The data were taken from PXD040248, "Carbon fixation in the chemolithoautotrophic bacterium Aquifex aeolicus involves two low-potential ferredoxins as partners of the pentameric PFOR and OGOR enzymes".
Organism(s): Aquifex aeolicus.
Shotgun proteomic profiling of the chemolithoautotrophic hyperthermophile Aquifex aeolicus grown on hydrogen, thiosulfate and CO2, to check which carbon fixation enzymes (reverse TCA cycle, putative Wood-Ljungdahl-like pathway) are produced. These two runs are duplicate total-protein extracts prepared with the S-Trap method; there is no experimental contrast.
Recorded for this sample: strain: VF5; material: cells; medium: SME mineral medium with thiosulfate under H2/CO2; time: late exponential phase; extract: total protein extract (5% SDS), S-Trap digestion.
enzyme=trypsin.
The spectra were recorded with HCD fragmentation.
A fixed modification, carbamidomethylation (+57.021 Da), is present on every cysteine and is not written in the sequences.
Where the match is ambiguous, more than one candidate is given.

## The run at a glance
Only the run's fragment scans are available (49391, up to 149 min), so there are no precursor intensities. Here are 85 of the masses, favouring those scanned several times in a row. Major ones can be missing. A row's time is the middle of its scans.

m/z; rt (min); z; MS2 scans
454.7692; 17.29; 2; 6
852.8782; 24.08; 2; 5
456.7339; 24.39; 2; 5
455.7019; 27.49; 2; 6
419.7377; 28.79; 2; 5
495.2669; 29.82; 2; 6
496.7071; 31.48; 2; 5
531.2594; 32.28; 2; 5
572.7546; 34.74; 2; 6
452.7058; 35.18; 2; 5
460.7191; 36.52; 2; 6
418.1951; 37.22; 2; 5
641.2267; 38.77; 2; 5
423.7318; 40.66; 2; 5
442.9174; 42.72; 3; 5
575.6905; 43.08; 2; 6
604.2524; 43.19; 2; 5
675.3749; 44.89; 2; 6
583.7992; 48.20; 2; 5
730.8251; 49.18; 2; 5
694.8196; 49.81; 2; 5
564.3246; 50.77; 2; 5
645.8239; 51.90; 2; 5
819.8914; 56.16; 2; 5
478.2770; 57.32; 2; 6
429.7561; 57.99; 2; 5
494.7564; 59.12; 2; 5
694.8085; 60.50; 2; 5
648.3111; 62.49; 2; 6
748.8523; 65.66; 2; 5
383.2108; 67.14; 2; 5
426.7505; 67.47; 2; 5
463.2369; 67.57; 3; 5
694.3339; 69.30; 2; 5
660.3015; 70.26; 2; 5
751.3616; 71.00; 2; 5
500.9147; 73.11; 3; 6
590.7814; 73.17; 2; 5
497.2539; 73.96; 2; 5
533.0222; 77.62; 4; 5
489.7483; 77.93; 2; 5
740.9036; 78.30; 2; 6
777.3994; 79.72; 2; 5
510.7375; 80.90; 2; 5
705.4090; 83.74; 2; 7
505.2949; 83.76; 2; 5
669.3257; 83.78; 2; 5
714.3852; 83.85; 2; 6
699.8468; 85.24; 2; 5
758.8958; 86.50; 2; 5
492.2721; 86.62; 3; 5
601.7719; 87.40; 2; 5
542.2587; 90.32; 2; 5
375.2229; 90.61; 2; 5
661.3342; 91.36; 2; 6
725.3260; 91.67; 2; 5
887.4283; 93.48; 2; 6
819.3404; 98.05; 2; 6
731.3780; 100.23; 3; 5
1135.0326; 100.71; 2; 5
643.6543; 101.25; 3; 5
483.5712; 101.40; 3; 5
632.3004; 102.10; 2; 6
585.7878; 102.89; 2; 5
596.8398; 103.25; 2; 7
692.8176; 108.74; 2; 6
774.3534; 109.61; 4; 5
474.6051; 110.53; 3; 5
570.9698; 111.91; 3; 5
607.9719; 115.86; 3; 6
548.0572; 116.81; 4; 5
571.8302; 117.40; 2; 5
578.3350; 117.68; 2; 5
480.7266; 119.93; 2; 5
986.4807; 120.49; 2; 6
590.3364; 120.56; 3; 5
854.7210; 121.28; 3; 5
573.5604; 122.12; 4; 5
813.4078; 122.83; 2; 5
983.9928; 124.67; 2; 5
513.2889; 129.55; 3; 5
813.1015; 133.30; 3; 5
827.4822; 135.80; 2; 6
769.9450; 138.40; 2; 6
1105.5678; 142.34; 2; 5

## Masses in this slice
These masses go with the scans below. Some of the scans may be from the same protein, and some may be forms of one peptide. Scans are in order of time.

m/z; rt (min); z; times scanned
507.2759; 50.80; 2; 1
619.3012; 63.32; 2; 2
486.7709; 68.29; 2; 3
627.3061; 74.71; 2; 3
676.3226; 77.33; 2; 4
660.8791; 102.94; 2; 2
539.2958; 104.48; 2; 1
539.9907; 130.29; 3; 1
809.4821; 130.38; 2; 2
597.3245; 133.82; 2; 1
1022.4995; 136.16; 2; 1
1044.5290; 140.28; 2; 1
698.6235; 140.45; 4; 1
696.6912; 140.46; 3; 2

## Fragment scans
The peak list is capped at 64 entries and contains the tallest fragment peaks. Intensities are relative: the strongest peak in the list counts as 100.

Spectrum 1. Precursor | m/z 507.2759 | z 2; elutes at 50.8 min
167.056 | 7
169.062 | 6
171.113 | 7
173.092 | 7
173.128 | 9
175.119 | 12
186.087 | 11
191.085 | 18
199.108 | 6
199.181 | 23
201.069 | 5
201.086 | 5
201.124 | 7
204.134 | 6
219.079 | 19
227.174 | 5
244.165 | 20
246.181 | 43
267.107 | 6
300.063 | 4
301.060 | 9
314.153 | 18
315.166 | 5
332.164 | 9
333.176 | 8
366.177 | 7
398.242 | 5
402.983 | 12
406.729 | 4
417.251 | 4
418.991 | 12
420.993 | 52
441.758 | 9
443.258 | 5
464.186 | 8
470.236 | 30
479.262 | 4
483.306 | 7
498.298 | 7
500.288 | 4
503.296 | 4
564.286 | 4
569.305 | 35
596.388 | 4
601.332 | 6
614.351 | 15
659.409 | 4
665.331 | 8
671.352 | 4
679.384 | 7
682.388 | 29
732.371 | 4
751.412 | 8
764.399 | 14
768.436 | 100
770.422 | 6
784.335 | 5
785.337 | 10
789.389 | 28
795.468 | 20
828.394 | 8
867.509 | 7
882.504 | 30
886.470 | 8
Fragment matches:
y2 +GK	204.134
y3 +E	333.176
y4 +H	470.236
y5 +V	569.305
y6 +I	682.388
y7 +L	795.468
y7^2	398.242
y8 +S	882.504
y8^2	441.758
b2 +MS	219.079
b3 +L	332.164
y3-H2O	315.166
b2-H2O	201.069
b3-H2O	314.153
a2	191.085
VHE internal	366.177
IVHE internal	479.262
Candidate: MSLIVHEGK
Certainty: confident, 99%

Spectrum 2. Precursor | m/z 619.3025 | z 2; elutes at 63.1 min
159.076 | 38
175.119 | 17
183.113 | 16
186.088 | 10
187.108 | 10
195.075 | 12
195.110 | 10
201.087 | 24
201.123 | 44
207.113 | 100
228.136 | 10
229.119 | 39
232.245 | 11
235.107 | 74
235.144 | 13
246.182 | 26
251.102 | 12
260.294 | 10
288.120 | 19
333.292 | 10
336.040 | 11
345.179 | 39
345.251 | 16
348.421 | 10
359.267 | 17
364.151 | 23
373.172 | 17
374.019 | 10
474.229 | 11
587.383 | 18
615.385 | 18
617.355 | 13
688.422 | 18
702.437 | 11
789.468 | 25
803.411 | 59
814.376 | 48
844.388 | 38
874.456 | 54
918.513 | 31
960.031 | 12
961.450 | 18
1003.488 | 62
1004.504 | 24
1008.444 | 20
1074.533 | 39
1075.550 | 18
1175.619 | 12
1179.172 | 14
Fragment matches:
y2 +VK	246.182
y3 +L	359.267
y5 +EE	617.355
y7 +GE	803.411
y8 +A	874.456
y9 +E	1003.488
y10 +A	1074.533
b2 +YA	235.107
b3 +E	364.151
a2	207.113
Candidate: YAEAGEEELVK
Certainty: confident, 99%

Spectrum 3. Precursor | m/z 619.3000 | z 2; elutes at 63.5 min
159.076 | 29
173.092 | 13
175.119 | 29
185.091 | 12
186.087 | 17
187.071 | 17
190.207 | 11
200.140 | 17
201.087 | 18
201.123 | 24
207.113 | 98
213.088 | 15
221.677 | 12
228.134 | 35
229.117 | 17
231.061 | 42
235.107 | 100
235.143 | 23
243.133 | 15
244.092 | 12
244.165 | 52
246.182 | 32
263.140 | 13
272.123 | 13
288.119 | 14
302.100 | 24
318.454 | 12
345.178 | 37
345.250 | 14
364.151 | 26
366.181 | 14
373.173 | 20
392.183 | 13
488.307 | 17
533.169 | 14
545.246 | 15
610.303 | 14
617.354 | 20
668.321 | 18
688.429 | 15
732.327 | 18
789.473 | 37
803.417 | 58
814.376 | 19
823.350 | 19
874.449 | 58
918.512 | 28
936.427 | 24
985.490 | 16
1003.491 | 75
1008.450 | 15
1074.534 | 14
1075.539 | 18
The same precursor as scan 2 and at about the same time. Recurring here: scan 2's b2, b3, y2, y5, y7, y8, y9 and y10.
Fragment matches:
y2 +VK	246.182
y4 +EL	488.307
y5 +E	617.354
y7 +GE	803.417
y8 +A	874.449
y9 +E	1003.491
y10 +A	1074.534
b2 +YA	235.107
b3 +E	364.151
y9-H2O	985.490
a2	207.113
precursor-H2O^2	610.303
AEA internal	272.123
y10 13C	1075.539
Candidate: YAEAGEEELVK
Certainty: confident, 99%

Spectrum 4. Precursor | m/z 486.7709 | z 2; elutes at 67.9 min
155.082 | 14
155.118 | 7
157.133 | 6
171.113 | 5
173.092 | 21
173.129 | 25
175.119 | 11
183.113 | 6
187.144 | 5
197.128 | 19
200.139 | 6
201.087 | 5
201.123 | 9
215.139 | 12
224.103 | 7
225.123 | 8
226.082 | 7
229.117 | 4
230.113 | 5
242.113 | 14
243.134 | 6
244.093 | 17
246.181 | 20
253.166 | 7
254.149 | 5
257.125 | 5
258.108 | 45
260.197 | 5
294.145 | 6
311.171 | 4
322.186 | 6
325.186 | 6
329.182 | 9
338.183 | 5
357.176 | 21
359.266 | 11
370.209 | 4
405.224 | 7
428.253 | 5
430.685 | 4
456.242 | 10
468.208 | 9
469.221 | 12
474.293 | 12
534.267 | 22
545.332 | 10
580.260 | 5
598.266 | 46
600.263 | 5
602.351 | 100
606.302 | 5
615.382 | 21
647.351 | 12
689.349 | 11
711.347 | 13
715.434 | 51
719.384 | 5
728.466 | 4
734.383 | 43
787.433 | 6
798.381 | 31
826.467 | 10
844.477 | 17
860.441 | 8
Fragment matches:
y2 +VK	246.181
y3 +I	359.266
y4 +D	474.293
y5 +A	545.332
y6 +G	602.351
y7 +L	715.434
y8 +E	844.477
b3 +GAE	258.108
y8-H2O	826.467
a3	230.113
GAD internal	244.093
LGAD internal	357.176
Candidate: GAELGADIVK
Certainty: confident, 99%

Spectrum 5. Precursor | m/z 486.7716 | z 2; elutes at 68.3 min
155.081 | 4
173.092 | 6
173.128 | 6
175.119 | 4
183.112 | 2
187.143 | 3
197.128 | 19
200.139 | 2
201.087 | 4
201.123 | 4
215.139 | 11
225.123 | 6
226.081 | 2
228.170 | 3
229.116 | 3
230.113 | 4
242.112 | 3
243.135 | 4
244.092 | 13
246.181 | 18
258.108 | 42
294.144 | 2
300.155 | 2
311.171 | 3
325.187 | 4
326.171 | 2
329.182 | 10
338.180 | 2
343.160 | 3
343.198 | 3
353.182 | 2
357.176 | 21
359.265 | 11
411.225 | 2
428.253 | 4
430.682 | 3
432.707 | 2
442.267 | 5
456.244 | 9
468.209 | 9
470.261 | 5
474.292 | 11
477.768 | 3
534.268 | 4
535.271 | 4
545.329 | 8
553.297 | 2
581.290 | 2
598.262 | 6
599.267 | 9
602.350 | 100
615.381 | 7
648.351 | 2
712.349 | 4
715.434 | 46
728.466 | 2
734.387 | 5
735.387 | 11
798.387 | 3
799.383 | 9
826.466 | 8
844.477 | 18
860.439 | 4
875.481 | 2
Same precursor as scan 4 and at about the same time. The peaks in common include that scan's b3, y2, y3, y4, y5, y6, y7 and y8.
Fragment matches:
y2 +VK	246.181
y3 +I	359.265
y4 +D	474.292
y5 +A	545.329
y6 +G	602.350
y7 +L	715.434
y8 +E	844.477
b3 +GAE	258.108
y2-H2O	228.170
y8-H2O	826.466
b4-H2O	353.182
a3	230.113
precursor-H2O^2	477.768
AE-CO internal	173.092
AE internal	201.087
DI-CO internal	201.123
EL-CO internal	215.139
EL-H2O internal	225.123
DI internal	229.116
EL internal	243.135
GAD internal	244.092
ELG internal	300.155
LGAD internal	357.176
Candidate: GAELGADIVK
Certainty: confident, 99%

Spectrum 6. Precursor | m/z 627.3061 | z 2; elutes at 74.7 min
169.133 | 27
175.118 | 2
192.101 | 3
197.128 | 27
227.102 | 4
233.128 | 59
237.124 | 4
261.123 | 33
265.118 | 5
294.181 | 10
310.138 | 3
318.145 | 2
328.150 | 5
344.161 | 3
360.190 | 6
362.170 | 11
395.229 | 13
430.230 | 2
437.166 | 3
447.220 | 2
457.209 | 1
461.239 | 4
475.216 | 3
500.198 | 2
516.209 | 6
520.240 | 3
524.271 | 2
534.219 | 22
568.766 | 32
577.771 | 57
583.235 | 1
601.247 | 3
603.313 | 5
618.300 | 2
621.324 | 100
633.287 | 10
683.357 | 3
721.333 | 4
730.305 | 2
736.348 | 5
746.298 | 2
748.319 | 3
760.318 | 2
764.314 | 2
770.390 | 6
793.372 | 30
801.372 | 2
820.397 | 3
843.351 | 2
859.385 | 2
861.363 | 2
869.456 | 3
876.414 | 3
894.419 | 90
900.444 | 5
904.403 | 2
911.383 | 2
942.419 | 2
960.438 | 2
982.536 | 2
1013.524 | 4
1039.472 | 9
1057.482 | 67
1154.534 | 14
Fragment matches:
y2 +FK	294.181
y3 +T	395.229
y4 +E	524.271
y5 +P	621.324
y6 +D	736.348
y7 +G	793.372
y8 +T	894.419
y9 +Y	1057.482
y10 +P	1154.534
y10^2	577.771
b2 +VP	197.128
b3 +Y	360.190
b4 +T	461.239
b6 +GD	633.287
b8 +PE	859.385
b9 +T	960.438
y5-H2O	603.313
y8-H2O	876.414
y9-H2O	1039.472
y9-H2O^2	520.240
y10-H2O^2	568.766
b9-H2O	942.419
a2	169.133
precursor-H2O^2	618.300
PE internal	227.102
PY-CO internal	233.128
YT-CO internal	237.124
PY internal	261.123
YT internal	265.118
PET-H2O internal	310.138
PET internal	328.150
PYT-H2O internal	344.161
PYT internal	362.170
YTGD internal	437.166
PETF internal	475.216
PYTGD internal	534.219
Candidate: VPYTGDPETFK
Certainty: confident, 99%
Likely also present: EAVREDTVLVSIGHSNR/3 at m/z 628.00, with y1 175.118, y6 683.357, y7 770.390, b7 801.372, y8 869.456, b8 900.444, y9 982.536, b9 1013.524

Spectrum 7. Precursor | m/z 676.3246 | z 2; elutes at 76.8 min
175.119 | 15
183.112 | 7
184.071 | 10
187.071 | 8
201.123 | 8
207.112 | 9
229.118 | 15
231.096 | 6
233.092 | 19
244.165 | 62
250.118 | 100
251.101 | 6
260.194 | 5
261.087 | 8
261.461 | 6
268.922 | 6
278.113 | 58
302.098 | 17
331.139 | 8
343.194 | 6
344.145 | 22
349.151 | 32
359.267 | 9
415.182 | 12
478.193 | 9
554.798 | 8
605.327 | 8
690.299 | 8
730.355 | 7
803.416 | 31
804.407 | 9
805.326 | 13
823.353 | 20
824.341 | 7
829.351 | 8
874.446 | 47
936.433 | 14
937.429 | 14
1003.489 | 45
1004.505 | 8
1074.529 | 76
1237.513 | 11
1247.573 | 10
Against scan 2, the neutral mass is about 114.04 Da heavier. The peaks in common include that scan's y3, y7, y8, y9 and y10. Shifted by that mass: scan 2's b2 to 349.151 (b3 here), b3 to 478.193 (b4 here).
Fragment matches:
y3 +LVK	359.267
y7	803.416
y8 +A	874.446
y9 +E	1003.489
y10 +A	1074.529
b2 +NY	278.113
b3 +A	349.151
b4 +E	478.193
b2-NH3	261.087
b3-H2O	331.139
a2	250.118
GE internal	187.071
Candidate: NYAEAGEEELVK
Certainty: fairly confident, 90%

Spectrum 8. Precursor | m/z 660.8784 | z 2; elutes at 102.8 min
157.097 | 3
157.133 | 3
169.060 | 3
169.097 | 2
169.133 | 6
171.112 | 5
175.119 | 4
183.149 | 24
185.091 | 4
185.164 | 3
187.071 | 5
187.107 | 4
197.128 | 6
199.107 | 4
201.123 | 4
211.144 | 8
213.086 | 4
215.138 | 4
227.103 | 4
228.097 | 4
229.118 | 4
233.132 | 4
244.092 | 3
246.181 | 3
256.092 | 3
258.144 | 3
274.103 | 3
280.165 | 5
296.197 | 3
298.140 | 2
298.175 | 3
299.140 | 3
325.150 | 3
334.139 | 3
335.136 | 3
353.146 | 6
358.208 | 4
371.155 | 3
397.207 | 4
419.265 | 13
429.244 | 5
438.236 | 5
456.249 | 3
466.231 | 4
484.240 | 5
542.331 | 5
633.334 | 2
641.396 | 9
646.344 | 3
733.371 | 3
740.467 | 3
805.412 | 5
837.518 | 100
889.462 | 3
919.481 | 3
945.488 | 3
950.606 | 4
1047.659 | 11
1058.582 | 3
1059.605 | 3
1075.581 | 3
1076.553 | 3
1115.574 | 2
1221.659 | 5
Fragment matches:
y4	358.208
y5 +A	429.244
y6 +I	542.331
y7 +V	641.396
y8 +V	740.467
y9 +P	837.518
y9^2	419.265
y10 +I	950.606
y11 +P	1047.659
b2 +EG	187.071
b3 +S	274.103
b4 +P	371.155
b5 +I	484.240
b2-H2O	169.060
b3-H2O	256.092
b4-H2O	353.146
b5-H2O	466.231
SP-CO internal	157.097
PV-CO internal	169.133
PI-CO internal	183.149
SP internal	185.091
PV internal	197.128
PI internal	211.144
SPI-H2O internal	280.165
PVV internal	296.197
SPI internal	298.175
Candidate: EGSPIPVVIAGGPK
Certainty: confident, 99%

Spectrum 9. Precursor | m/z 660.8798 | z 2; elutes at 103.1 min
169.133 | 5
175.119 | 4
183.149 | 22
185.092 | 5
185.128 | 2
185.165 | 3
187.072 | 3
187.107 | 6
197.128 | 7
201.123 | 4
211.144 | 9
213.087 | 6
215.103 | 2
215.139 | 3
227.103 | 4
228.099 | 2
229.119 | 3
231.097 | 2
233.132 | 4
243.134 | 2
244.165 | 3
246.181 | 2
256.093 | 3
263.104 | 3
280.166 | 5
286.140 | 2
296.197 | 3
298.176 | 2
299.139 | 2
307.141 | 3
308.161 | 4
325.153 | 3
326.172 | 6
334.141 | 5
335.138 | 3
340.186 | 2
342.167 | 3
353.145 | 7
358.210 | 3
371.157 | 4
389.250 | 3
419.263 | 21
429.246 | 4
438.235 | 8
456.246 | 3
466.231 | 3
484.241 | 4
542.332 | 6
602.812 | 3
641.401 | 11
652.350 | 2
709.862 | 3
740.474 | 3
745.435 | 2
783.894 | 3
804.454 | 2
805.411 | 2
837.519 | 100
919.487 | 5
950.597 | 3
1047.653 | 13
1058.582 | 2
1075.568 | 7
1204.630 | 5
The same precursor as scan 8 and at about the same time. Shared peaks include that scan's y5, y6, y7, y8, y9, y9^2, y10 and y11.
Fragment matches:
y2 +PK	244.165
y4 +GG	358.210
y5 +A	429.246
y6 +I	542.332
y7 +V	641.401
y8 +V	740.474
y9 +P	837.519
y9^2	419.263
y10 +I	950.597
y11 +P	1047.653
b2 +EG	187.072
b4 +SP	371.157
b5 +I	484.241
b3-H2O	256.093
b4-H2O	353.145
b5-H2O	466.231
a5	456.246
PV-CO internal	169.133
PI-CO internal	183.149
SP internal	185.092
IA internal	185.128
PV internal	197.128
PI internal	211.144
SPI-H2O internal	280.166
PVV internal	296.197
SPI internal	298.176
Candidate: EGSPIPVVIAGGPK
Certainty: confident, 99%

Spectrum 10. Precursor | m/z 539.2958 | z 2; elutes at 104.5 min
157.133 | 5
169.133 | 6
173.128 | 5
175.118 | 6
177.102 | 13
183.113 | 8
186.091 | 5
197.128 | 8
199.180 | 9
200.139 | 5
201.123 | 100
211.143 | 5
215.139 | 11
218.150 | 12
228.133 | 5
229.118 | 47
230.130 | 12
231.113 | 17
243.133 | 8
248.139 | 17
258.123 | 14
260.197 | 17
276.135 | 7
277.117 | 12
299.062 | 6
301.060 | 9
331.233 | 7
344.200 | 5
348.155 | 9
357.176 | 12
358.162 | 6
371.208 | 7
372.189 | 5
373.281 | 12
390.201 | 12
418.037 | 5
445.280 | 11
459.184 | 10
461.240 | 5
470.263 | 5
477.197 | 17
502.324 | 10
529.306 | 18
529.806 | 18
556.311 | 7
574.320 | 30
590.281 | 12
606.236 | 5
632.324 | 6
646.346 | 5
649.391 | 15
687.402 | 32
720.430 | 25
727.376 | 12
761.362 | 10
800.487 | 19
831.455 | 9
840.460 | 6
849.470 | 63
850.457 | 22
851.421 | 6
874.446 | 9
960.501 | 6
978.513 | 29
Fragment matches:
y2 +LK	260.197
y3 +I	373.281
y4 +E	502.324
y5 +F	649.391
y6 +A	720.430
y7 +E	849.470
y8 +E	978.513
b2 +VE	229.118
b3 +E	358.162
y7-H2O	831.455
y8-H2O	960.501
a2	201.123
EAF internal	348.155
FEI-H2O internal	372.189
FEI internal	390.201
AFEI internal	461.240
EEAF internal	477.197
Candidate: VEEAFEILK
Certainty: confident, 99%

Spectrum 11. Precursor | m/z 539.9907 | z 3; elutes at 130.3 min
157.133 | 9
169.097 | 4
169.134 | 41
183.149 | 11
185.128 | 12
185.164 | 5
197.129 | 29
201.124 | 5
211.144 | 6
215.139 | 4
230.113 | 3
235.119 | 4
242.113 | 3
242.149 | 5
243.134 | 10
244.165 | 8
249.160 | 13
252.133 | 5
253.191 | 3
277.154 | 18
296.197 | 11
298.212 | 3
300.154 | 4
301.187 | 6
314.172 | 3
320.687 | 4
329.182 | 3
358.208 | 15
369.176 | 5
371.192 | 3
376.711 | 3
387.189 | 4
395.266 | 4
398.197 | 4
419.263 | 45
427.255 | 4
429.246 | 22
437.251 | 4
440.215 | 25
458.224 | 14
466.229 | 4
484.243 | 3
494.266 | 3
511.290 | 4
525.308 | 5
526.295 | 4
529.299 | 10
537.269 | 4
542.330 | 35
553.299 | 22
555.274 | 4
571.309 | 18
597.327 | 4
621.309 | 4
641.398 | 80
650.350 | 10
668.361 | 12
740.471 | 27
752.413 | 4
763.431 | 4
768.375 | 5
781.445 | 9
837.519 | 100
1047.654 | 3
Compared with scan 9, this peptide measures about 297.21 Da heavier. Recurring here: that scan's y4, y5, y6, y7, y8, y9, y9^2 and y11. Moved by the same mass: that scan's b4 to 668.361 (b7 here), b5 to 781.445 (b8 here).
Fragment matches:
y2 +PK	244.165
y3 +G	301.187
y4 +G	358.208
y5 +A	429.246
y6 +I	542.330
y7 +V	641.398
y8 +V	740.471
y9 +P	837.519
y9^2	419.263
y11 +PI	1047.654
b2 +LA	185.128
b3 +I	298.212
b4 +E	427.255
b6 +GS	571.309
b7 +P	668.361
b8 +I	781.445
y6-NH3	525.308
b6-H2O	553.299
b7-H2O	650.350
b8-H2O	763.431
a2	157.133
PV-CO internal	169.134
PI-CO internal	183.149
PV internal	197.129
PI internal	211.144
IE-CO internal	215.139
GSP internal	242.113
IAG internal	242.149
IE internal	243.134
PVV internal	296.197
IEG internal	300.154
AIE internal	314.172
AIEG internal	371.192
IEGS internal	387.189
Candidate: LAIEGSPIPVVIAGGPK
Certainty: confident, 99%

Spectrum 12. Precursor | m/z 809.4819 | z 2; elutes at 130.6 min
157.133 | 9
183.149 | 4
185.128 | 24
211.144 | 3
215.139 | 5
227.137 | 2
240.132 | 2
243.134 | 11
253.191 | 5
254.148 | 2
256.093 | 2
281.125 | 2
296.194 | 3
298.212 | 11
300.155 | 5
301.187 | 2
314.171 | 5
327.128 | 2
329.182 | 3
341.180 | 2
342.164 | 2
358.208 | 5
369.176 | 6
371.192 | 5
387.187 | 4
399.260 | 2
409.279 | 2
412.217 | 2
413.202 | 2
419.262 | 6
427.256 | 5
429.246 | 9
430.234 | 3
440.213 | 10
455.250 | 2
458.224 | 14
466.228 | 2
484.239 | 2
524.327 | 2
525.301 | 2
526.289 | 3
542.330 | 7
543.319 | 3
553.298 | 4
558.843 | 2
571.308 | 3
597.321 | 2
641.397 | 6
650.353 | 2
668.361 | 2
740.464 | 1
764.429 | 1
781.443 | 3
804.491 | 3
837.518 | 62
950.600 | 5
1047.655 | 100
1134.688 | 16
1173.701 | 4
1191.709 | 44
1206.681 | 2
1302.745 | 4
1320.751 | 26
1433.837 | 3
Same neutral mass as scan 11, in a different charge state and at about the same time. Recurring here: that scan's y4, y5, y6, y7, y8, y9, y9^2 and y11.
Fragment matches:
y3 +GPK	301.187
y4 +G	358.208
y5 +A	429.246
y6 +I	542.330
y7 +V	641.397
y8 +V	740.464
y9 +P	837.518
y9^2	419.262
y10 +I	950.600
y11 +P	1047.655
y11^2	524.327
y12 +S	1134.688
y13 +G	1191.709
y14 +E	1320.751
y15 +I	1433.837
b2 +LA	185.128
b3 +I	298.212
b4 +E	427.256
b6 +GS	571.308
b7 +P	668.361
b8 +I	781.443
y2-NH3	227.137
y4-NH3	341.180
y5-NH3	412.217
y6-NH3	525.301
y12-H2O^2	558.843
y13-H2O	1173.701
y14-H2O	1302.745
b6-H2O	553.298
b7-H2O	650.353
a2	157.133
a4	399.260
PI-CO internal	183.149
PI internal	211.144
IE-CO internal	215.139
IE internal	243.134
PVV internal	296.194
IEG internal	300.155
AIE internal	314.171
AIEG internal	371.192
IEGS internal	387.187
IPVV internal	409.279
Candidate: LAIEGSPIPVVIAGGPK
Certainty: confident, 99%

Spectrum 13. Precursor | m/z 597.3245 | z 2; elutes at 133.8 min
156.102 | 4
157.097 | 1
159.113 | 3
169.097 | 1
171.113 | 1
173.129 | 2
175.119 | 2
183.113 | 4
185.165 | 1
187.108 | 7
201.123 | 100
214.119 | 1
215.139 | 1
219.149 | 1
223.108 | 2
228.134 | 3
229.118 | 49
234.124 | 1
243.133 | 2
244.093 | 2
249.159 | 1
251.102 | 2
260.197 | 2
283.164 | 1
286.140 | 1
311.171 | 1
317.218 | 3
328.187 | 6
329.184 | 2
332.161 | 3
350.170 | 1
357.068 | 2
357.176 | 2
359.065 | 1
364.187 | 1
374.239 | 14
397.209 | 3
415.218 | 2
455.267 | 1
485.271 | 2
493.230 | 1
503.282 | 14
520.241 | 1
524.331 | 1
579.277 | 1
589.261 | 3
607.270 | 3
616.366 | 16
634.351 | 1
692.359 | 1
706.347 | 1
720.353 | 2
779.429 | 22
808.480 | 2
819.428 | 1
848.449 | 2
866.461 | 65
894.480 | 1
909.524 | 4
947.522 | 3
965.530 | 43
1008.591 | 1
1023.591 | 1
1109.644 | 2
Fragment matches:
y2 +IK	260.197
y3 +G	317.218
y4 +G	374.239
y5 +E	503.282
y6 +I	616.366
y7 +Y	779.429
y8 +S	866.461
y9 +V	965.530
b2 +DI	229.118
b3 +V	328.187
b4 +S	415.218
y5-H2O	485.271
y8-H2O	848.449
y9-H2O	947.522
b4-H2O	397.209
a2	201.123
VS-CO internal	159.113
VS-H2O internal	169.097
GI internal	171.113
VS internal	187.108
IE-CO internal	215.139
SY-CO internal	223.108
GGI internal	228.134
IE internal	243.133
EGG internal	244.093
SY internal	251.102
VSY-H2O internal	332.161
VSY internal	350.170
IEGG internal	357.176
SYI internal	364.187
SYIE internal	493.230
Candidate: DIVSYIEGGIK
Certainty: confident, 99%

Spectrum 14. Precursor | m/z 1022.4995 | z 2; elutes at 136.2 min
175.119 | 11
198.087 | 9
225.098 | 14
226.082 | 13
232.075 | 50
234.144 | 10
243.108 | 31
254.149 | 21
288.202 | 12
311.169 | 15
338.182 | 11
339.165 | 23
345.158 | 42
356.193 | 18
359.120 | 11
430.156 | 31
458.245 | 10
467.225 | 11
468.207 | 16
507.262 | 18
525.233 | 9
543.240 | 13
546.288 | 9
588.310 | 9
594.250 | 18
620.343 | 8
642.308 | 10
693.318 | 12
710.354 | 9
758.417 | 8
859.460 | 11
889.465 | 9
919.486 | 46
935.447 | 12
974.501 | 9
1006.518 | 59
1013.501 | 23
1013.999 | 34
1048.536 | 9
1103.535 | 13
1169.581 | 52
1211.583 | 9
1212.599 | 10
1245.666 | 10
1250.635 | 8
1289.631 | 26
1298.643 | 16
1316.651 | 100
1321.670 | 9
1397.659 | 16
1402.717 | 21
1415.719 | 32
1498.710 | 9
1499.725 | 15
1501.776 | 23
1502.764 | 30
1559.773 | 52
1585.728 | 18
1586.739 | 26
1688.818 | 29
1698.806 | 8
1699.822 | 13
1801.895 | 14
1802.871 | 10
Fragment matches:
y1 +R	175.119
y2 +L	288.202
y4 +EE	546.288
y7 +PLY	919.486
y8 +S	1006.518
y9 +Y	1169.581
y10 +F	1316.651
y11 +V	1415.719
y13 +GS	1559.773
y14 +E	1688.818
y15 +L	1801.895
b2 +QN	243.108
b3 +L	356.193
b13	1498.710
y10-H2O	1298.643
b2-H2O	225.098
b2-NH3	226.082
b3-H2O	338.182
b3-NH3	339.165
b4-H2O	467.225
b4-NH3	468.207
b5-NH3	525.233
precursor-H2O^2	1013.501
precursor-NH3^2	1013.999
b13 13C	1499.725
Candidate: QNLEGSVFYSPLYEELR
Certainty: fairly confident, 90%

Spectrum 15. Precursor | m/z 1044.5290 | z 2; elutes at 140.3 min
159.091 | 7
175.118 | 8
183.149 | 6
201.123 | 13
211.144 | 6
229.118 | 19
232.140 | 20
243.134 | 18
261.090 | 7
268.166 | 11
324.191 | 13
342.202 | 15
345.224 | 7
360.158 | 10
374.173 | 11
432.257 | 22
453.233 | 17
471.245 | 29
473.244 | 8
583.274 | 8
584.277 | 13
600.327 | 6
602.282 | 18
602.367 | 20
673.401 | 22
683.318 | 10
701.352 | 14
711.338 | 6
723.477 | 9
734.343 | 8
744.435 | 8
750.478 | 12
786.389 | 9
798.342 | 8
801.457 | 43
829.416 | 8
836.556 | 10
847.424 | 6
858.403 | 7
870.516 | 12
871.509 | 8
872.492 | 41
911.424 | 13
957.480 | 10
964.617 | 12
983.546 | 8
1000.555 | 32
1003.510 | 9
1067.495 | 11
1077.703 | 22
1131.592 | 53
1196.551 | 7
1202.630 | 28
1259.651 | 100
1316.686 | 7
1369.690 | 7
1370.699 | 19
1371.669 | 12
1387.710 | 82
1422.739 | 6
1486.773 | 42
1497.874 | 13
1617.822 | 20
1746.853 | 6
Fragment matches:
y1 +R	175.118
y2 +G	232.140
y3 +I	345.224
y4 +S	432.257
y6 +GL	602.367
y7 +A	673.401
y8 +A	744.435
y9 +G	801.457
y10 +A	872.492
y11 +Q	1000.555
y12 +M	1131.592
y13 +A	1202.630
y14 +G	1259.651
y15 +Q	1387.710
y16 +V	1486.773
y17 +M	1617.822
y18 +E	1746.853
b2 +EV	229.118
b3 +L	342.202
b4 +E	471.245
b5 +M	602.282
b6 +V	701.352
b7 +Q	829.416
b9 +GA	957.480
y15-H2O	1369.690
y15-NH3	1370.699
b3-H2O	324.191
b4-H2O	453.233
b5-H2O	584.277
a2	201.123
LE internal	243.134
EM internal	261.090
EMV internal	360.158
LEM internal	374.173
VLEM internal	473.244
Candidate: EVLEMVQGAMQAGAAGLSIGR
Certainty: confident, 99%

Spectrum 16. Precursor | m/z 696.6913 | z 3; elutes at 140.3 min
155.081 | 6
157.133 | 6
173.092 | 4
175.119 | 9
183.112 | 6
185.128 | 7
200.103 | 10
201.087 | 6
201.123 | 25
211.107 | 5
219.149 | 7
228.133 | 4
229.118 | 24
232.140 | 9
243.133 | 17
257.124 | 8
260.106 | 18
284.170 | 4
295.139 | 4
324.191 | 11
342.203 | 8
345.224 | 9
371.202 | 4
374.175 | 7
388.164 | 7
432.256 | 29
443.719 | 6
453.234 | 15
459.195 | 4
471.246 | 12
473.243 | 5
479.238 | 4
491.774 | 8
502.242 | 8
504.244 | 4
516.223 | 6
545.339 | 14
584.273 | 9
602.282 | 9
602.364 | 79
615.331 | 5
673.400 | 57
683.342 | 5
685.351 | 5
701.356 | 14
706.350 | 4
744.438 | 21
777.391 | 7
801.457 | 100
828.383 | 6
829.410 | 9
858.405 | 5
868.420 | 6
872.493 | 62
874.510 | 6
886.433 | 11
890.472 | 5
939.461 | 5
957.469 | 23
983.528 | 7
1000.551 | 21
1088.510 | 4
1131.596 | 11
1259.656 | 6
Same neutral mass as scan 15, at another charge and at about the same time. Shared peaks include that scan's y6, y7, y8, y9, y10, y11, y12 and y14.
Fragment matches:
y1 +R	175.119
y2 +G	232.140
y3 +I	345.224
y4 +S	432.256
y5 +L	545.339
y6 +G	602.364
y7 +A	673.400
y8 +A	744.438
y9 +G	801.457
y10 +A	872.493
y11 +Q	1000.551
y12 +M	1131.596
y14 +GA	1259.656
b2 +EV	229.118
b3 +L	342.203
b4 +E	471.246
b5 +M	602.282
b6 +V	701.356
b7 +Q	829.410
b8 +G	886.433
b9 +A	957.469
b10 +M	1088.510
y11-NH3	983.528
y11-H2O^2	491.774
y15-H2O^2	685.351
b2-H2O	211.107
b3-H2O	324.191
b4-H2O	453.234
b5-H2O	584.273
b6-H2O	683.342
b8-H2O	868.420
b9-H2O	939.461
a2	201.123
QA internal	200.103
VQ internal	228.133
LE internal	243.133
QGA internal	257.124
MQ internal	260.106
LEM internal	374.175
QGAM internal	388.164
VLEM internal	473.243
Candidate: EVLEMVQGAMQAGAAGLSIGR
Certainty: confident, 99%

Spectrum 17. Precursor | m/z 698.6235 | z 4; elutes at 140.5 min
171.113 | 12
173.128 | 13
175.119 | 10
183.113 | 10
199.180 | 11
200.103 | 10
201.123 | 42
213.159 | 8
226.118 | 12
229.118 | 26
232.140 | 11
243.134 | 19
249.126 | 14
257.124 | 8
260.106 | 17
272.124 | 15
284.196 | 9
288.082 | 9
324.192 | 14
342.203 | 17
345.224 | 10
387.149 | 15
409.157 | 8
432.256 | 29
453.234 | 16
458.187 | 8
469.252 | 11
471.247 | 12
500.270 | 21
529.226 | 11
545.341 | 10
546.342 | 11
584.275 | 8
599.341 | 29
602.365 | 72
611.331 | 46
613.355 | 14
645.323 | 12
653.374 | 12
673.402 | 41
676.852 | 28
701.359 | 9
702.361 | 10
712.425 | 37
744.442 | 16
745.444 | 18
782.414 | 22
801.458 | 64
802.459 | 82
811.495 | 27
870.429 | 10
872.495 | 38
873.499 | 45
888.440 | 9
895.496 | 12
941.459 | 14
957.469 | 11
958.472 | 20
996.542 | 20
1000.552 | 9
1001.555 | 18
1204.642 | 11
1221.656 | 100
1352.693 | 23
Fragment matches:
b2 +EV	229.118
b3 +L	342.203
b4 +E	471.247
b6 +MV	701.359
b9 +QGA	957.469
b3-H2O	324.192
b4-H2O	453.234
b5-H2O	584.275
a2	201.123
b6 13C	702.361
b9 13C	958.472
Candidate: EVLEMVQGAMQAGAAGLSIGRNIFQAK isolated at M+2
Certainty: tentative, 45%

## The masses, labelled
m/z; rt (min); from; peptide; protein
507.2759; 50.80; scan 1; MSLIVHEGK; aroA'
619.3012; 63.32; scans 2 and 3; YAEAGEEELVK; aq_1849
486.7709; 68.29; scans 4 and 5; GAELGADIVK; aroA'
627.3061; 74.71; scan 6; VPYTGDPETFK; aroA'
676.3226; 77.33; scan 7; NYAEAGEEELVK; aq_1849
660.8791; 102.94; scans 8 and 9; EGSPIPVVIAGGPK; aroA'
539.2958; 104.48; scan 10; VEEAFEILK; aroA'
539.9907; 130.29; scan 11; LAIEGSPIPVVIAGGPK; aroA'
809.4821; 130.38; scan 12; LAIEGSPIPVVIAGGPK; aroA'
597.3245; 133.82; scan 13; DIVSYIEGGIK; aq_1849
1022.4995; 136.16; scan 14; QNLEGSVFYSPLYEELR; aq_1849
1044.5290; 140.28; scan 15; EVLEMVQGAMQAGAAGLSIGR; aroA'
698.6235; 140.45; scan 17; EVLEMVQGAMQAGAAGLSIGRNIFQAK isolated at M+2 (only a guess); aroA', if the peptide is right
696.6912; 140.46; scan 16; EVLEMVQGAMQAGAAGLSIGR; aroA'

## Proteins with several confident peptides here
- Scans 1, 4, 5, 6, 8, 9, 10, 11, 12, 15 and 16: 7 peptides of 2-amino-3,7-dideoxy-D-threo-hept-6-ulosonate synthase (aroA', O67506). These scans cover residues 168-205, 211-231, 246-254 and 256-264 of its 264 residues. Scan 17 may belong here too.
- Scans 2, 3, 7, 13 and 14: 4 peptides of Uncharacterized protein aq_1849 (aq_1849, O67701). These scans cover residues 72-99 and 187-198 of its 219 residues.